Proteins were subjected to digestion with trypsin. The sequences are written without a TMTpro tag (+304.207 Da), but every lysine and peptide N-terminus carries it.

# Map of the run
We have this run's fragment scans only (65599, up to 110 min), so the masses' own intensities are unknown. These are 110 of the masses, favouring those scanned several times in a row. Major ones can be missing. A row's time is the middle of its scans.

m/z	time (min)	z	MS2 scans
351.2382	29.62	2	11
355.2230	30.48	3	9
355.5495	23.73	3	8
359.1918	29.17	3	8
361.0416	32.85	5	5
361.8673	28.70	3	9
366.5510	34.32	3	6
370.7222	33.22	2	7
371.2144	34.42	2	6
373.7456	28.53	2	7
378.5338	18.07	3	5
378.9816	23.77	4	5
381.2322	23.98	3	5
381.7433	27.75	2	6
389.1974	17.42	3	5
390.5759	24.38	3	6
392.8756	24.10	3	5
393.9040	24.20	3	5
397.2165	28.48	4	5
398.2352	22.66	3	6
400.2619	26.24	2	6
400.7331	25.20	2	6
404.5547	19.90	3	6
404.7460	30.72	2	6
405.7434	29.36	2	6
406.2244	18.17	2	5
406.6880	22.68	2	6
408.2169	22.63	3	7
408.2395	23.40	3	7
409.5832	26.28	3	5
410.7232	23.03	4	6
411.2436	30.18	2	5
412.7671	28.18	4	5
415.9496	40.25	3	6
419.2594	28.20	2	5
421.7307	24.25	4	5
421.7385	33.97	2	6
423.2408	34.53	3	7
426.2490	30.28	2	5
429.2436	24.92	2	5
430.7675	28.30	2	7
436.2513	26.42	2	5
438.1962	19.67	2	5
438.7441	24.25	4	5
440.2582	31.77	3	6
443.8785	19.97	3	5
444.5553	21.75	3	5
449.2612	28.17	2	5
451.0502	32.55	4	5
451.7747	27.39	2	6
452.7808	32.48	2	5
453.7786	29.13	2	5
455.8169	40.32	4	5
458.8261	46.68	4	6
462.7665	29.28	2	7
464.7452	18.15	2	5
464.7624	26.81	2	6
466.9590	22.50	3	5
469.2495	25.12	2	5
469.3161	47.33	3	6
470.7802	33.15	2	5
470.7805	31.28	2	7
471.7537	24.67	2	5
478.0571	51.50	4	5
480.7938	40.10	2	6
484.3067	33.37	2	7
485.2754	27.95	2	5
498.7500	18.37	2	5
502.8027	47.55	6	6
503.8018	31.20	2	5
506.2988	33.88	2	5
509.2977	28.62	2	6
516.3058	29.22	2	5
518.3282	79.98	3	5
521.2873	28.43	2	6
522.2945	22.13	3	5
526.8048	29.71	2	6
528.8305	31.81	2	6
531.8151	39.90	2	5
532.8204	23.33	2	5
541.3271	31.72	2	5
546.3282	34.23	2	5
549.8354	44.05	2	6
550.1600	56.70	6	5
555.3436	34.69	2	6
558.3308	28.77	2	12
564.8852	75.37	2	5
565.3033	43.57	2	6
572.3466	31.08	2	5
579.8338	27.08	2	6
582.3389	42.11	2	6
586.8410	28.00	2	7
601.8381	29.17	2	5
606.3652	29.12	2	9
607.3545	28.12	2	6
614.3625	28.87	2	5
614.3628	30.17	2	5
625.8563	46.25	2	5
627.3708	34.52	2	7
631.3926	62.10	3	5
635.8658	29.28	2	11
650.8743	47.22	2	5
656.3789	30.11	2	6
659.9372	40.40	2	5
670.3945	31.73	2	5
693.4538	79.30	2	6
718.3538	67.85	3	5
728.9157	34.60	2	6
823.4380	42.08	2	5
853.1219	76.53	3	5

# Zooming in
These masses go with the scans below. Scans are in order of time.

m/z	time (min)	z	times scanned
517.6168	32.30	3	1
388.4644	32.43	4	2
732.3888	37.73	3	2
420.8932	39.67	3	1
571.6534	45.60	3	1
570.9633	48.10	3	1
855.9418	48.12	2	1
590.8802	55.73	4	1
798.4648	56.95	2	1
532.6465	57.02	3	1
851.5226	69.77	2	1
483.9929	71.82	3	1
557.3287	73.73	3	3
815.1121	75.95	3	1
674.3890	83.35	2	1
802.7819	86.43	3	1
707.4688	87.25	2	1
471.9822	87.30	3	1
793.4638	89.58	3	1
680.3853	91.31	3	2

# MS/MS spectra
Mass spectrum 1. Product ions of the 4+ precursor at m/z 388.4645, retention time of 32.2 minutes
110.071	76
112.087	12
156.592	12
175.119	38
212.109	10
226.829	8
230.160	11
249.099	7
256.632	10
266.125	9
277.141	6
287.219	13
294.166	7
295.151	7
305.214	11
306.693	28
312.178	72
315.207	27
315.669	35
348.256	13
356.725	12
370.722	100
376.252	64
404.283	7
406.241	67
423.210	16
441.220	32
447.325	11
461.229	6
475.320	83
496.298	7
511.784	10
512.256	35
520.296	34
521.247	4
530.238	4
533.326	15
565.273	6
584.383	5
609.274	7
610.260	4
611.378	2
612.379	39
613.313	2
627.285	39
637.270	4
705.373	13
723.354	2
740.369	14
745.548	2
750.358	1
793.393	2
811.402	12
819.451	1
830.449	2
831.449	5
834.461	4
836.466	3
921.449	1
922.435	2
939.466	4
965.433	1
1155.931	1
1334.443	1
Match: AVHQALDAEHR, probability 0.99
What each peak is:
- 370.722: b4(2+)
- 475.320: b2
- 110.071: H immonium
- 312.178: y2
- 406.241: b5(2+)
- 376.252: b1
- 612.379: b3
- 627.285: y5
- 175.119: y1
- 512.256: y4
- 520.296: b7(2+)
- 441.220: y3
- 306.693: b3(2+)
- 423.210: y3-H2O
- 740.369: y6
- 348.256: a1
- 112.087: R-NH3 immonium
- 811.402: y7
- 156.592: y2(2+)
- 305.214: intact tag
- 447.325: a2
- 256.632: y4(2+)
- 212.109: y3-H2O(2+)
- 511.784: b7-NH3(2+)
- 266.125: int. HQ
- 295.151: y2-NH3
- 294.166: y2-H2O
- 609.274: y5-H2O
- 461.229: y8-H2O(2+)
- 584.383: a3
- 939.466: y8
- 610.260: y5-NH3
- 922.435: y8-NH3
- 793.393: y7-H2O
- 921.449: y8-H2O

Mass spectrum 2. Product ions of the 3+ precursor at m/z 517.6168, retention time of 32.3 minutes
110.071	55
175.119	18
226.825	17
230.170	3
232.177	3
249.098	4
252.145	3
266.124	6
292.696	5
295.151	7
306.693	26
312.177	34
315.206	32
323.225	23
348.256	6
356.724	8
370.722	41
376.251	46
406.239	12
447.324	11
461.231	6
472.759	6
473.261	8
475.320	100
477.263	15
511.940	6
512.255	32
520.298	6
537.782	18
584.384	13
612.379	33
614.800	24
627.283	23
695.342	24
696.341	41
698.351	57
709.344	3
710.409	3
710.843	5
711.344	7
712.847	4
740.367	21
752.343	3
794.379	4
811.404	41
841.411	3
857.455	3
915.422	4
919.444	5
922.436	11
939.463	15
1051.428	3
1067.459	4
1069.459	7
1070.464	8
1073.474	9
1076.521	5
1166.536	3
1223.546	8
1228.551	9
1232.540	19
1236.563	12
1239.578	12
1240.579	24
The same neutral mass as scan 1, in a different charge state and at about the same time. Shared peaks include scan 1's b7(2+), y1, y2, y4, y5, y6, y7 and y8.
Match: AVHQALDAEHR, probability 0.99
What each peak is:
- 475.320: b2
- 110.071: H immonium
- 376.251: b1
- 811.404: y7
- 370.722: b4(2+)
- 312.177: y2
- 612.379: b3
- 512.255: y4
- 306.693: b3(2+)
- 627.283: y5
- 740.367: y6
- 175.119: y1
- 939.463: y8
- 584.384: a3
- 406.239: b5(2+)
- 922.436: y8-NH3
- 447.324: a2
- 295.151: y2-NH3
- 511.940: p-NH3(3+)
- 520.298: b7(2+)
- 348.256: a1
- 266.124: int. HQ
- 461.231: y8-H2O(2+)
- 1076.521: y9
- 794.379: y7-NH3

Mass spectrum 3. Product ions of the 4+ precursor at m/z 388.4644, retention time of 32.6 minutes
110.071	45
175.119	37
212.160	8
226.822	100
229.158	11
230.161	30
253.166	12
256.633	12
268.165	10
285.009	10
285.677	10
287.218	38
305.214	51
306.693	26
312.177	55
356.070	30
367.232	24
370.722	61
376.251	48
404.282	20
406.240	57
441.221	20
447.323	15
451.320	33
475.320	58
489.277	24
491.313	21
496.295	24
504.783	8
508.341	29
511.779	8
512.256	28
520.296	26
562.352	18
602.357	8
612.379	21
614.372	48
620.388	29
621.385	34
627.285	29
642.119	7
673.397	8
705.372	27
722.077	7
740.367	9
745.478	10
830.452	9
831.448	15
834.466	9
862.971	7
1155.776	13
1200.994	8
Same neutral mass as scan 2, in a different charge state and at about the same time. The peaks in common include that scan's b4(2+), b5(2+), b7(2+), y1, y2, y4, y5 and y6.
Match: AVHQALDAEHR, probability 0.99
What each peak is:
- 370.722: b4(2+)
- 475.320: b2
- 406.240: b5(2+)
- 312.177: y2
- 305.214: intact tag
- 376.251: b1
- 110.071: H immonium
- 175.119: y1
- 627.285: y5
- 512.256: y4
- 520.296: b7(2+)
- 306.693: b3(2+)
- 612.379: b3
- 441.221: y3
- 447.323: a2
- 256.633: y4(2+)
- 740.367: y6
- 511.779: b7-NH3(2+)

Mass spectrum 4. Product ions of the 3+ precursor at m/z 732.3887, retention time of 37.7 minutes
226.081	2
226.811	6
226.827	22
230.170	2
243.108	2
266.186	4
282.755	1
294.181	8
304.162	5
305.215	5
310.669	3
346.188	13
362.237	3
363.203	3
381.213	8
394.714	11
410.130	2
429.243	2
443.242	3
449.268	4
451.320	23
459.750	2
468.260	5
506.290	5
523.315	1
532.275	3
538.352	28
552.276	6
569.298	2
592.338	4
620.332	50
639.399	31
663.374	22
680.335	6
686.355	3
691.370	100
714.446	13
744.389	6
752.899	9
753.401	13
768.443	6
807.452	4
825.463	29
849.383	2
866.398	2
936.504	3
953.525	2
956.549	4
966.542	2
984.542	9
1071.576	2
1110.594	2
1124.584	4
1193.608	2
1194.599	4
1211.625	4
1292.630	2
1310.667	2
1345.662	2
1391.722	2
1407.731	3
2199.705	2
Match: GSGNAPPVSGNQGETSK, probability 0.99
What each peak is:
- 691.370: b5
- 620.332: b4
- 639.399: y3
- 825.463: y5
- 538.352: y2
- 451.320: y1
- 663.374: a5
- 753.401: y12(2+) 13C
- 752.899: y12(2+)
- 984.542: b8
- 381.213: int. PPVS
- 294.181: int. PPV
- 744.389: y12-NH3(2+)
- 768.443: y4
- 552.276: int. PPVSGN
- 305.215: intact tag
- 506.290: b3
- 468.260: y6-H2O(2+)
- 1194.599: y9-NH3
- 956.549: a8
- 449.268: b2
- 807.452: y5-H2O
- 592.338: a4
- 1124.584: y8
- 1211.625: y9
- 362.237: b1
- 936.504: y6-NH3
- 1407.731: y11
- 1071.576: b9
- 953.525: y6
- 243.108: int. NQ
- 1193.608: y9-H2O
- 1110.594: b10-H2O

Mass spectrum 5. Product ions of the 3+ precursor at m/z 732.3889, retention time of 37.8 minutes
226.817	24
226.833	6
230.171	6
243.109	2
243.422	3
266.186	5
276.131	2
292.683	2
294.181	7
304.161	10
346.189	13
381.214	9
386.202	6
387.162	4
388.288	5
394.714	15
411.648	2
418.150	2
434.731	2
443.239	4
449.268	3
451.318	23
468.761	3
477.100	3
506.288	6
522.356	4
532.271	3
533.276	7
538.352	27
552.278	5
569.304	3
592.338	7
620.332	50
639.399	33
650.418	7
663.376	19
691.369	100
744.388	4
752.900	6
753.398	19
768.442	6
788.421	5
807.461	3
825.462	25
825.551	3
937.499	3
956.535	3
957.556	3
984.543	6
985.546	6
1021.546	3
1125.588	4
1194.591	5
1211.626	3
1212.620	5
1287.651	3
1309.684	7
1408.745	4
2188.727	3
The same precursor as scan 4 and at about the same time. The peaks in common include that scan's b8, y1, y2, y3, y4, y5, y9 and y12(2+).
Match: GSGNAPPVSGNQGETSK, probability 0.99
What each peak is:
- 691.369: b5
- 620.332: b4
- 639.399: y3
- 538.352: y2
- 825.462: y5
- 451.318: y1
- 663.376: a5
- 381.214: int. PPVS
- 294.181: int. PPV
- 592.338: a4
- 768.442: y4
- 985.546: b8 13C
- 984.543: b8
- 752.900: y12(2+)
- 506.288: b3
- 1194.591: y9-NH3
- 788.421: b6
- 552.278: int. PPVSGN
- 744.388: y12-NH3(2+)
- 387.162: int. SGNQ
- 449.268: b2
- 1211.626: y9
- 243.109: int. NQ

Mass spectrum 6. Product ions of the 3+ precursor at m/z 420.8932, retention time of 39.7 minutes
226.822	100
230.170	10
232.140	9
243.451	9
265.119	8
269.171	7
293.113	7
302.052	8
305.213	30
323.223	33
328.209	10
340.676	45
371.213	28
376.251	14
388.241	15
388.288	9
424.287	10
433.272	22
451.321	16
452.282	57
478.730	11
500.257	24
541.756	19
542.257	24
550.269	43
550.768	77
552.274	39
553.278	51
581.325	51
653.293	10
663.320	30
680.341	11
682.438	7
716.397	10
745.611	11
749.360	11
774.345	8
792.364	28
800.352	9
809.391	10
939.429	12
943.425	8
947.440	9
Match: FEYEGRR, probability 0.35; else anything else, probability 0.65
What each peak is:
- 452.282: b1
- 581.325: b2
- 340.676: y5(2+)
- 305.213: intact tag
- 663.320: y5-NH3
- 371.213: y3-NH3
- 792.364: y6-NH3
- 500.257: y4-NH3
- 388.241: y3
- 680.341: y5
- 716.397: a3
- 424.287: a1
- 809.391: y6

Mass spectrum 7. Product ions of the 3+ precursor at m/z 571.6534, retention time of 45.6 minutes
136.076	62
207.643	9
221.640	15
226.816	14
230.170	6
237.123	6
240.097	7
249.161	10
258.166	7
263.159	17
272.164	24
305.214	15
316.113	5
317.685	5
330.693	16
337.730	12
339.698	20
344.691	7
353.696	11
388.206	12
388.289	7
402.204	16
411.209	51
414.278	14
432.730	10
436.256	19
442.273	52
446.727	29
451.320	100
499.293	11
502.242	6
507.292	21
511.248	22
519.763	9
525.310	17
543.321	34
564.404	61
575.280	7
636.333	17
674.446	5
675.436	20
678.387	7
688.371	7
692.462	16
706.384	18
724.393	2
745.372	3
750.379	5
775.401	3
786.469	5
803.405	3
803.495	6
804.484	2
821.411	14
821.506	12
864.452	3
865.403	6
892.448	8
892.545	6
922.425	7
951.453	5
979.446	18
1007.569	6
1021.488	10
Match: HTYN[+0.9840]AEQLK, probability 0.99
What each peak is:
- 451.320: y1
- 136.076: Y immonium
- 564.404: y2
- 442.273: b1
- 411.209: b4(2+)
- 543.321: b2
- 446.727: b5(2+)
- 272.164: b2(2+)
- 511.248: b6(2+)
- 675.436: y3-NH3
- 706.384: b3
- 525.310: b2-H2O
- 263.159: b2-H2O(2+)
- 692.462: y3
- 402.204: b4-H2O(2+)
- 305.214: intact tag
- 221.640: b1(2+)
- 821.411: b4
- 414.278: a1
- 821.506: y4
- 353.696: b3(2+)
- 1021.488: b6
- 892.448: b5
- 678.387: a3
- 575.280: b7(2+)
- 344.691: b3-H2O(2+)
- 688.371: b3-H2O
- 892.545: y5
- 1007.569: y6
- 803.495: y4-H2O
- 502.242: b6-H2O(2+)
- 316.113: int. N[+0.9840]AE
- 864.452: a5
- 803.405: b4-H2O
- 804.484: y4-NH3

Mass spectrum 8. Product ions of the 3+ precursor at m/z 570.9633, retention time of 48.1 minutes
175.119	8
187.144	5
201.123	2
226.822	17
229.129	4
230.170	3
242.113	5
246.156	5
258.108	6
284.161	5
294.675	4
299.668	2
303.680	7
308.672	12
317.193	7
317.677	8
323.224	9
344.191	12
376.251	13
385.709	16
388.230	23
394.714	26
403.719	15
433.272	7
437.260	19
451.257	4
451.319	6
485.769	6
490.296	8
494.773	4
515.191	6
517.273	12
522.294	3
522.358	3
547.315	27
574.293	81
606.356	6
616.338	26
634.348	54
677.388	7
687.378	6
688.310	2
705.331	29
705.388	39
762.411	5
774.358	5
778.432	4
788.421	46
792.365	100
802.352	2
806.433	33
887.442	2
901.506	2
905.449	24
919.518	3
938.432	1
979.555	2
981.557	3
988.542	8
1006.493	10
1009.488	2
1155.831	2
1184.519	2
Match: AGGGSATLSMGQ[+0.9840]AAAR, probability 0.99
What each peak is:
- 792.365: y8
- 574.293: y6
- 634.348: b5
- 788.421: b7-H2O
- 705.388: b6
- 806.433: b7
- 705.331: y7
- 547.315: b4
- 616.338: b5-H2O
- 905.449: y9
- 388.230: y4
- 376.251: b1
- 517.273: y5
- 1006.493: y10
- 175.119: y1
- 490.296: b3
- 988.542: b9-H2O
- 433.272: b2
- 677.388: a6
- 317.193: y3
- 687.378: b6-H2O
- 606.356: a5
- 258.108: int. GQ[+0.9840]A
- 774.358: y8-H2O
- 246.156: y2
- 229.129: y2-NH3
- 778.432: a7
- 919.518: b8
- 201.123: int. LS
- 887.442: y9-H2O
- 901.506: b8-H2O
- 688.310: y7-NH3

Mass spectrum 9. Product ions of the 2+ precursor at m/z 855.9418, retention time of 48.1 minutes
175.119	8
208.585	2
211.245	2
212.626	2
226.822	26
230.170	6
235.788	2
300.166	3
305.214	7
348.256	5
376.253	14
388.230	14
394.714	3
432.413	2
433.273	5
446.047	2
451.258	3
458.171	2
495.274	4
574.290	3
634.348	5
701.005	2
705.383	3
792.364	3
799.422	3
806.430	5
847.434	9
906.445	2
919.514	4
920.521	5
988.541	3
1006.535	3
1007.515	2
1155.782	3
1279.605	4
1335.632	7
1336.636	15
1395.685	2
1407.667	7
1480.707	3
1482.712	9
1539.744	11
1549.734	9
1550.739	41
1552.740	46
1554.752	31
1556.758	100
Same neutral mass as scan 8, at another charge and at about the same time. The peaks in common include scan 8's b5, b6, b7, b8, y1, y4, y6 and y8.
Match: AGGGSATLSMGQ[+0.9840]AAAR, probability 0.98
What each peak is:
- 388.230: y4
- 376.253: b1
- 847.434: p-NH3(2+)
- 175.119: y1
- 305.214: intact tag
- 1335.632: y15
- 433.273: b2
- 348.256: a1
- 634.348: b5
- 806.430: b7
- 919.514: b8
- 300.166: y3-NH3
- 574.290: y6
- 705.383: b6
- 1006.535: b9
- 988.541: b9-H2O
- 792.364: y8

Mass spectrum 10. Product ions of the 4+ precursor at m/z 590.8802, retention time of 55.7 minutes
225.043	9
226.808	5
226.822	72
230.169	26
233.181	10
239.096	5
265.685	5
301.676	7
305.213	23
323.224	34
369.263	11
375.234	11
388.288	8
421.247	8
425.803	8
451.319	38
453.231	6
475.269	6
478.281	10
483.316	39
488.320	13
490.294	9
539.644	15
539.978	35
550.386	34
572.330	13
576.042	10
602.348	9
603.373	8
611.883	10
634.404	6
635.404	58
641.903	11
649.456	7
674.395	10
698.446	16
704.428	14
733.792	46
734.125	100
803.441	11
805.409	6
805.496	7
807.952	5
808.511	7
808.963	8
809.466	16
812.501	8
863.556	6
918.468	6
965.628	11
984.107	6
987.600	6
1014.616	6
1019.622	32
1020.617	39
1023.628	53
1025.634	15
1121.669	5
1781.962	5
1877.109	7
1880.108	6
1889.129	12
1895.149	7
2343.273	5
Match: KLDIGSAKPSK, probability 0.99
What each peak is:
- 635.404: y3
- 483.316: b3(2+)
- 451.319: y1
- 305.213: intact tag
- 698.446: y8(2+)
- 641.903: y7(2+)
- 965.628: b3
- 369.263: b1(2+)
- 611.883: b6(2+)
- 576.042: b8(3+)
- 603.373: b6-NH3(2+)
- 812.501: y10(2+)
- 425.803: b2(2+)
- 863.556: b8(2+)

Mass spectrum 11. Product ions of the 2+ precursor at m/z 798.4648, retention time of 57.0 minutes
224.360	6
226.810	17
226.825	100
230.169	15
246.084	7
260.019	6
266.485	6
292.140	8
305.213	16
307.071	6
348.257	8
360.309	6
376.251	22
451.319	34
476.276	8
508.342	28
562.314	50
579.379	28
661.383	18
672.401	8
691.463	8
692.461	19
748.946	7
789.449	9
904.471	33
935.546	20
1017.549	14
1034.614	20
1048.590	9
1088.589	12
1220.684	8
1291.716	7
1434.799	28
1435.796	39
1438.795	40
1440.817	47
Match: AADVGADIAGK, probability 0.99
What each peak is:
- 562.314: b3
- 451.319: y1
- 904.471: b7
- 579.379: y3
- 508.342: y2
- 376.251: b1
- 935.546: y7
- 1034.614: y8
- 692.461: y4
- 661.383: b4
- 305.213: intact tag
- 1017.549: b8
- 1088.589: b9
- 789.449: b6
- 348.257: a1
- 1220.684: y10

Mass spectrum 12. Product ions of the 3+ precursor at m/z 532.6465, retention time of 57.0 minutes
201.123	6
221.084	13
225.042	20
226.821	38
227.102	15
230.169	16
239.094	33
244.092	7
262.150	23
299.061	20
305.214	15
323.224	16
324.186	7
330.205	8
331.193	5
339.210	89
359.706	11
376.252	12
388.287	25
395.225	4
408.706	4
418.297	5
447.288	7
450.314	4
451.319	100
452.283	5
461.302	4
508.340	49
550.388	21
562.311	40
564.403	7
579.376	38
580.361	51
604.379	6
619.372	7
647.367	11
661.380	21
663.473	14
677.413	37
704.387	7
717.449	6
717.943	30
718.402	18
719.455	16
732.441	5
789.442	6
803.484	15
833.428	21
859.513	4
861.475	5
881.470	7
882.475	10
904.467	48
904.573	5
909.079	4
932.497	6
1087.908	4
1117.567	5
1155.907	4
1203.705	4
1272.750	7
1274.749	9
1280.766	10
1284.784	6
The same neutral mass as scan 11, at another charge and at about the same time. The peaks in common include that scan's b1, b3, b4, b6, b7, y1, y2 and y3.
Match: AADVGADIAGK, probability 0.99
What each peak is:
- 451.319: y1
- 508.340: y2
- 904.467: b7
- 562.311: b3
- 579.376: y3
- 661.380: b4
- 718.402: b5
- 305.214: intact tag
- 376.252: b1
- 447.288: b2
- 244.092: int. GAD
- 789.442: b6

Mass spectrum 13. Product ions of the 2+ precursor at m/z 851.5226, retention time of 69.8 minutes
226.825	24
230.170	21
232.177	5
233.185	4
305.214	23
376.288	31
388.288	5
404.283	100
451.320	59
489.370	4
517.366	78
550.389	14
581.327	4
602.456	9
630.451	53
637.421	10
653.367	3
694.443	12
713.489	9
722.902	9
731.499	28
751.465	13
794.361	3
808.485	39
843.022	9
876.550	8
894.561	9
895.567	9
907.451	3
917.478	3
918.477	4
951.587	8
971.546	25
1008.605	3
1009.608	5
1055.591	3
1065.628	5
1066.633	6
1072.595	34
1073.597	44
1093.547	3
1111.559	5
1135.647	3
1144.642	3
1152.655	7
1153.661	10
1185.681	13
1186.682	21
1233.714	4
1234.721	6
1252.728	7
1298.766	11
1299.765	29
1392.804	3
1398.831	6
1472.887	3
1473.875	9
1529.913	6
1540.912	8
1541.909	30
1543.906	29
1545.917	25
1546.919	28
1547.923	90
Match: VLITYGGGSVK, probability 0.99
What each peak is:
- 404.283: b1
- 517.366: b2
- 451.320: y1
- 630.451: b3
- 1073.597: y8 13C
- 808.485: y6
- 1072.595: y8
- 376.288: a1
- 731.499: b4
- 971.546: y7
- 305.214: intact tag
- 550.389: y2
- 751.465: y5
- 1185.681: y9
- 694.443: y4
- 1298.766: y10
- 637.421: y3
- 713.489: b4-H2O
- 895.567: b5 13C
- 602.456: a3
- 894.561: b5
- 951.587: b6
- 876.550: b5-H2O
- 1152.655: b9
- 1234.721: b10-H2O 13C
- 1066.633: b8 13C
- 1065.628: b8
- 1233.714: b10-H2O
- 489.370: a2
- 1008.605: b7

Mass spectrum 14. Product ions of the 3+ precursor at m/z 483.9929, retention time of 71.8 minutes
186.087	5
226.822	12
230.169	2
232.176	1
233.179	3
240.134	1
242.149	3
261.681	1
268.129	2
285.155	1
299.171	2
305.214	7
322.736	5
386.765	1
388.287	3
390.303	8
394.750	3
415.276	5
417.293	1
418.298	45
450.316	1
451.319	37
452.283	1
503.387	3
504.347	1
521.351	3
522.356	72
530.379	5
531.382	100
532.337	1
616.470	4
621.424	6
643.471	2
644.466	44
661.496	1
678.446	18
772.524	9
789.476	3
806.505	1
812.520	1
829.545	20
Match: ILIQGVAK, probability 0.99
What each peak is:
- 531.382: b2
- 522.356: y2
- 418.298: b1
- 644.466: b3
- 451.319: y1
- 829.545: b5
- 678.446: y4
- 772.524: b4
- 390.303: a1
- 305.214: intact tag
- 621.424: y3
- 186.087: int. QG
- 616.470: a3
- 503.387: a2
- 789.476: y5-NH3
- 242.149: int. IQ
- 299.171: int. IQG
- 812.520: b5-NH3
- 806.505: y5
- 261.681: y2(2+)
- 504.347: y2-H2O
- 285.155: int. QGV

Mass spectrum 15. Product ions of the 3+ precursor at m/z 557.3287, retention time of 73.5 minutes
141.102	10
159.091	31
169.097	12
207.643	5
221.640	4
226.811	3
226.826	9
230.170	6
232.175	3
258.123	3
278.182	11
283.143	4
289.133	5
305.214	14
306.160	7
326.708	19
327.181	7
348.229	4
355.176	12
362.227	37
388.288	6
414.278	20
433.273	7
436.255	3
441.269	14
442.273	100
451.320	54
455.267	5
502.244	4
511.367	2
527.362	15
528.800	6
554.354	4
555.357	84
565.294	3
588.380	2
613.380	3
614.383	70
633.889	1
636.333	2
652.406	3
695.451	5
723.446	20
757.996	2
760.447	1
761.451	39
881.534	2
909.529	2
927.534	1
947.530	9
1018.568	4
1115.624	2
Match: HIPAWFYK, probability 0.99
What each peak is:
- 442.273: b1
- 555.357: b2
- 614.383: y2
- 451.320: y1
- 761.451: y3
- 362.227: b4(2+)
- 159.091: W immonium
- 414.278: a1
- 723.446: b4
- 326.708: b3(2+)
- 527.362: a2
- 305.214: intact tag
- 355.176: int. PAW
- 169.097: int. PA
- 278.182: b2(2+)
- 141.102: int. PA-CO
- 947.530: y4
- 528.800: b6(2+)
- 455.267: b5(2+)
- 695.451: a4
- 1018.568: y5
- 221.640: b1(2+)
- 502.244: int. PAWF
- 652.406: b3
- 258.123: int. AW
- 909.529: b5
- 1115.624: y6
- 881.534: a5

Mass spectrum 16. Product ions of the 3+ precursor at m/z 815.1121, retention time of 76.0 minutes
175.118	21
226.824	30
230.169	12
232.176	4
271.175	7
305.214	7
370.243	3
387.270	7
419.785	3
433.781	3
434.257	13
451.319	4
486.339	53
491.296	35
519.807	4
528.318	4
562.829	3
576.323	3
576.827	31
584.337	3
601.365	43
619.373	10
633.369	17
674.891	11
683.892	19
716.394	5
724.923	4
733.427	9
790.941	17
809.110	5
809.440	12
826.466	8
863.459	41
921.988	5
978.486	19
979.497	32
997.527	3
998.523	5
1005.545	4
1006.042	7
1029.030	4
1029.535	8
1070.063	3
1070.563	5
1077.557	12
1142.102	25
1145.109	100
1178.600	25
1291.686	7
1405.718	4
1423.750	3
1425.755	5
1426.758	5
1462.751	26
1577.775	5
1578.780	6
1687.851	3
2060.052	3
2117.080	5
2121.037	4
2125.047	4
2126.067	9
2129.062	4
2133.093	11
Match: EKDGNITVDFDDVVIR, probability 0.99
What each peak is:
- 486.339: y4
- 601.365: y5
- 863.459: y7
- 491.296: b3(2+)
- 979.497: b12(2+)
- 576.827: b5(2+)
- 1462.751: y13
- 1178.600: y10
- 175.118: y1
- 683.892: b7(2+)
- 978.486: y8
- 633.369: b6(2+)
- 790.941: b9(2+)
- 434.257: b1
- 809.440: p-NH3(3+)
- 1077.557: y9
- 674.891: b7-H2O(2+)
- 733.427: b8(2+)
- 1029.535: b13(2+) 13C
- 271.175: y2-NH3
- 1006.042: y15(2+) 13C
- 1291.686: y11
- 387.270: y3
- 305.214: intact tag
- 1578.780: y14 13C
- 716.394: y6
- 809.110: p-H2O(3+)
- 1577.775: y14
- 1070.563: b14-NH3(2+) 13C
- 921.988: b11(2+)
- 1005.545: y15(2+)
- 1405.718: y12
- 519.807: b4(2+)
- 1029.030: b13(2+)
- 433.781: b2(2+)
- 584.337: y5-NH3
- 370.243: y3-NH3
- 1070.063: b14-NH3(2+)

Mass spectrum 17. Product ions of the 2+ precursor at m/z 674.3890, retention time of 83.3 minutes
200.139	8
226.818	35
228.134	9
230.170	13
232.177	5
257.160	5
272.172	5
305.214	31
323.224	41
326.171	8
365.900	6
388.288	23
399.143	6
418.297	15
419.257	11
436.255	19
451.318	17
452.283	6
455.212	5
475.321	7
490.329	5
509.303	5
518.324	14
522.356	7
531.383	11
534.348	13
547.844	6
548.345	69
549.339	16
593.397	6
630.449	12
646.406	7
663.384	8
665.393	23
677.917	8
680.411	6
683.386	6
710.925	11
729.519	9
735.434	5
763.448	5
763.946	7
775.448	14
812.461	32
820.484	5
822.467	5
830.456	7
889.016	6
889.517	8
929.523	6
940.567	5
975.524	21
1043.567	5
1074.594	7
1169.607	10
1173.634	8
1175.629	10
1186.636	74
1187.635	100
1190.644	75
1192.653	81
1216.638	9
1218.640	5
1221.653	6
Match: NVFFYVVR, probability 0.90
What each peak is:
- 812.461: b4
- 305.214: intact tag
- 665.393: b3
- 975.524: b5
- 518.324: b2
- 419.257: b1
- 830.456: y6
- 1074.594: b6
- 929.523: y7
- 683.386: y5
- 490.329: a2
- 257.160: y2-NH3

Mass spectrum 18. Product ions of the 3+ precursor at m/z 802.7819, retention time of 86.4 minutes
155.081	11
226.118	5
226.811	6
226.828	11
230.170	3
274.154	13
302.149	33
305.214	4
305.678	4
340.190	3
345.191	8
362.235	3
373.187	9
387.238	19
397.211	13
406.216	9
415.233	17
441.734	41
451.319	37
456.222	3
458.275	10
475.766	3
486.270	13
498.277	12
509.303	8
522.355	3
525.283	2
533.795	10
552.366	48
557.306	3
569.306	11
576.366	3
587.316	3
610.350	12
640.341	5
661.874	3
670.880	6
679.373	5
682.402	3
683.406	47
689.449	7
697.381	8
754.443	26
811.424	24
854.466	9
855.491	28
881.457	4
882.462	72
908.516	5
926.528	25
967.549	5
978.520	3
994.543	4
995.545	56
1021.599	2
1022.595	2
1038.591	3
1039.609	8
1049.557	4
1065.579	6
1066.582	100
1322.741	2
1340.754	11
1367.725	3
Match: GFTSNAIAPGFIATAMTK, probability 0.99
What each peak is:
- 1066.582: b8
- 882.462: b6
- 995.545: b7
- 552.366: y2
- 683.406: y3
- 451.319: y1
- 302.149: int. PGF
- 855.491: y5
- 754.443: y4
- 926.528: y6
- 811.424: b5
- 415.233: int. PGFI
- 486.270: int. PGFIA
- 610.350: b3
- 1340.754: y10
- 155.081: int. PG
- 373.187: int. APGF
- 854.466: a6
- 697.381: b4
- 509.303: b2
- 1039.609: y7
- 670.880: y10(2+)
- 908.516: y6-H2O
- 226.118: int. APG
- 967.549: a7
- 679.373: b4-H2O
- 305.214: intact tag
- 1049.557: b8-NH3
- 661.874: y10-H2O(2+)
- 362.235: b1
- 1038.591: a8
- 587.316: int. PGFIAT
- 978.520: b7-NH3
- 1367.725: b11
- 1022.595: y7-H2O 13C
- 1322.741: y10-H2O
- 1021.599: y7-H2O

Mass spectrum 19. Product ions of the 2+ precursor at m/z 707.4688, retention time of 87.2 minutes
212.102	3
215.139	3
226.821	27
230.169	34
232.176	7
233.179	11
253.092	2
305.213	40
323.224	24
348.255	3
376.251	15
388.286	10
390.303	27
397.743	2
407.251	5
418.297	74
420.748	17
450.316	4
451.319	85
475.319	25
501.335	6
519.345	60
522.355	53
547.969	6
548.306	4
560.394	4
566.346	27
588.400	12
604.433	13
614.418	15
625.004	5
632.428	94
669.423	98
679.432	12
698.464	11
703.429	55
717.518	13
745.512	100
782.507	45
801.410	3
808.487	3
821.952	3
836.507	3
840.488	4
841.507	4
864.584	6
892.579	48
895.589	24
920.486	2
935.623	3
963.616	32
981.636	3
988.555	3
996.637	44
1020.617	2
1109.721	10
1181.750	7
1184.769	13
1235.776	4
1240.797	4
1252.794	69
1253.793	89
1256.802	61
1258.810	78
Match: LTLIFAK, probability 0.99
What each peak is:
- 745.512: b4
- 669.423: y3
- 632.428: b3
- 451.319: y1
- 418.297: b1
- 519.345: b2
- 522.355: y2
- 892.579: b5
- 782.507: y4
- 996.637: y6
- 305.213: intact tag
- 963.616: b6
- 390.303: a1
- 895.589: y5
- 614.418: b3-H2O
- 717.518: a4
- 604.433: a3
- 698.464: p-H2O(2+)
- 864.584: a5
- 501.335: b2-H2O
- 935.623: a6
- 215.139: int. TL

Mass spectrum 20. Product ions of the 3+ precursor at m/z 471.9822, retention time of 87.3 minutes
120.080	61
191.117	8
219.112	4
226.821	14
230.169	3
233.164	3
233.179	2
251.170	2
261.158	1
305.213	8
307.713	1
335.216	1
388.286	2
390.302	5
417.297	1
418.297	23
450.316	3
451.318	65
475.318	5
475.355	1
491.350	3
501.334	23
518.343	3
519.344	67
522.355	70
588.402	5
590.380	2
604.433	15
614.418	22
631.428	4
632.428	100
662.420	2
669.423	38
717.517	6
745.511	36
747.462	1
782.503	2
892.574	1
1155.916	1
The same neutral mass as scan 19, at another charge and at about the same time. The peaks in common include scan 19's b2, b3, b4, b5, y1, y2, y3 and y4.
Match: LTLIFAK, probability 0.99
What each peak is:
- 632.428: b3
- 522.355: y2
- 519.344: b2
- 451.318: y1
- 120.080: F immonium
- 669.423: y3
- 745.511: b4
- 418.297: b1
- 501.334: b2-H2O
- 614.418: b3-H2O
- 604.433: a3
- 191.117: int. FA-CO
- 305.213: intact tag
- 717.517: a4
- 390.302: a1
- 219.112: int. FA
- 233.164: int. IF-CO
- 491.350: a2
- 782.503: y4
- 261.158: int. IF
- 335.216: y3(2+)
- 892.574: b5

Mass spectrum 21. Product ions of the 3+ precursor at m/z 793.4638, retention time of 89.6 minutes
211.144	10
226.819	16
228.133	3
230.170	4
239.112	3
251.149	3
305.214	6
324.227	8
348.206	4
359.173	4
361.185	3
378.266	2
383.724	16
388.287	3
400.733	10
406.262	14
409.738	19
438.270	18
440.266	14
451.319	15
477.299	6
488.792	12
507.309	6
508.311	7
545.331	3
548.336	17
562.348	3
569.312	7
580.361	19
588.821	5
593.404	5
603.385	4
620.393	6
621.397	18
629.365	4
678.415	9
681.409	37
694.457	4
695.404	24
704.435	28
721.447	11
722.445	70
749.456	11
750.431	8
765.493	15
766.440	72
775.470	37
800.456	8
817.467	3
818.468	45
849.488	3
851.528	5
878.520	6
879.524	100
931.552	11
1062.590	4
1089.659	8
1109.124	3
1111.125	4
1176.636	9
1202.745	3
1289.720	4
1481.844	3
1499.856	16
Match: TAAFAIPIINMIHTEK, probability 0.99
What each peak is:
- 879.524: b6
- 766.440: b5
- 818.468: y4
- 681.409: y3
- 695.404: b4
- 580.361: y2
- 409.738: y4(2+)
- 438.270: int. PIIN
- 548.336: b3
- 1499.856: y10
- 451.319: y1
- 406.262: b1
- 931.552: y5
- 400.733: y4-H2O(2+)
- 211.144: int. IP
- 1176.636: y7
- 750.431: y10(2+)
- 324.227: int. IPI
- 800.456: y4-H2O
- 1089.659: b8
- 569.312: int. PIINM
- 477.299: b2
- 305.214: intact tag
- 588.821: y7(2+)
- 851.528: a6
- 359.173: int. INM
- 1289.720: y8
- 1062.590: y6
- 562.348: y2-H2O
- 1481.844: y10-H2O
- 849.488: b13(2+)
- 1202.745: b9
- 361.185: int. AAFA
- 228.133: int. IN
- 239.112: int. HT
- 251.149: int. IH
- 378.266: a1

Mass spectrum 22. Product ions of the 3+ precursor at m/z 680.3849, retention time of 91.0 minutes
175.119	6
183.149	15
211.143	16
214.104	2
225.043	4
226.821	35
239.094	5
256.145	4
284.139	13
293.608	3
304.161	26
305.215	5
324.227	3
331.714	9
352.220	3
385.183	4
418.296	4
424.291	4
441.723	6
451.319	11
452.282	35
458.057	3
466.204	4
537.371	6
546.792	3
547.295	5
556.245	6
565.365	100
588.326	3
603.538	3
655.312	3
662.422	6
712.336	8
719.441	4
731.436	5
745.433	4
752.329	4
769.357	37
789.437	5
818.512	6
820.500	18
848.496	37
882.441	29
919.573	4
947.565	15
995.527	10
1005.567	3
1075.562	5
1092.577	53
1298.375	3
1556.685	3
Match: FLPWVPLIGGVHDER, probability 0.99
What each peak is:
- 565.365: b2
- 1092.577: y10
- 848.496: b4
- 769.357: y7
- 452.282: b1
- 882.441: y8
- 304.161: y2
- 820.500: a4
- 211.143: int. LP
- 183.149: int. LP-CO
- 947.565: b5
- 284.139: int. PW
- 995.527: y9
- 712.336: y6
- 662.422: b3
- 175.119: y1
- 441.723: y8(2+)
- 556.245: y4
- 537.371: a2
- 305.215: intact tag
- 752.329: y7-NH3
- 385.183: y7(2+)
- 256.145: int. PW-CO
- 919.573: a5
- 424.291: a1
- 324.227: int. PLI
- 546.792: y10(2+)
- 655.312: y5

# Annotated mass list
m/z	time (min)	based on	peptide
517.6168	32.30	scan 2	AVHQALDAEHR
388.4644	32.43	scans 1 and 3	AVHQALDAEHR
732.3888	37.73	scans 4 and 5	GSGNAPPVSGNQGETSK
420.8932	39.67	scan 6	FEYEGRR (only a guess)
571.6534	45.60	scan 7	HTYN[+0.9840]AEQLK
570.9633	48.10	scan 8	AGGGSATLSMGQ[+0.9840]AAAR
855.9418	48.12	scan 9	AGGGSATLSMGQ[+0.9840]AAAR
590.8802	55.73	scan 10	KLDIGSAKPSK
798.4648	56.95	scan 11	AADVGADIAGK
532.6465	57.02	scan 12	AADVGADIAGK
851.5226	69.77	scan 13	VLITYGGGSVK
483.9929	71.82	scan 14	ILIQGVAK
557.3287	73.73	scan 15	HIPAWFYK
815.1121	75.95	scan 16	EKDGNITVDFDDVVIR
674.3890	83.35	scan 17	NVFFYVVR
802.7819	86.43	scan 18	GFTSNAIAPGFIATAMTK
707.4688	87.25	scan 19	LTLIFAK
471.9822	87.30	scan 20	LTLIFAK
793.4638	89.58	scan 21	TAAFAIPIINMIHTEK
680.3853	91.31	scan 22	FLPWVPLIGGVHDER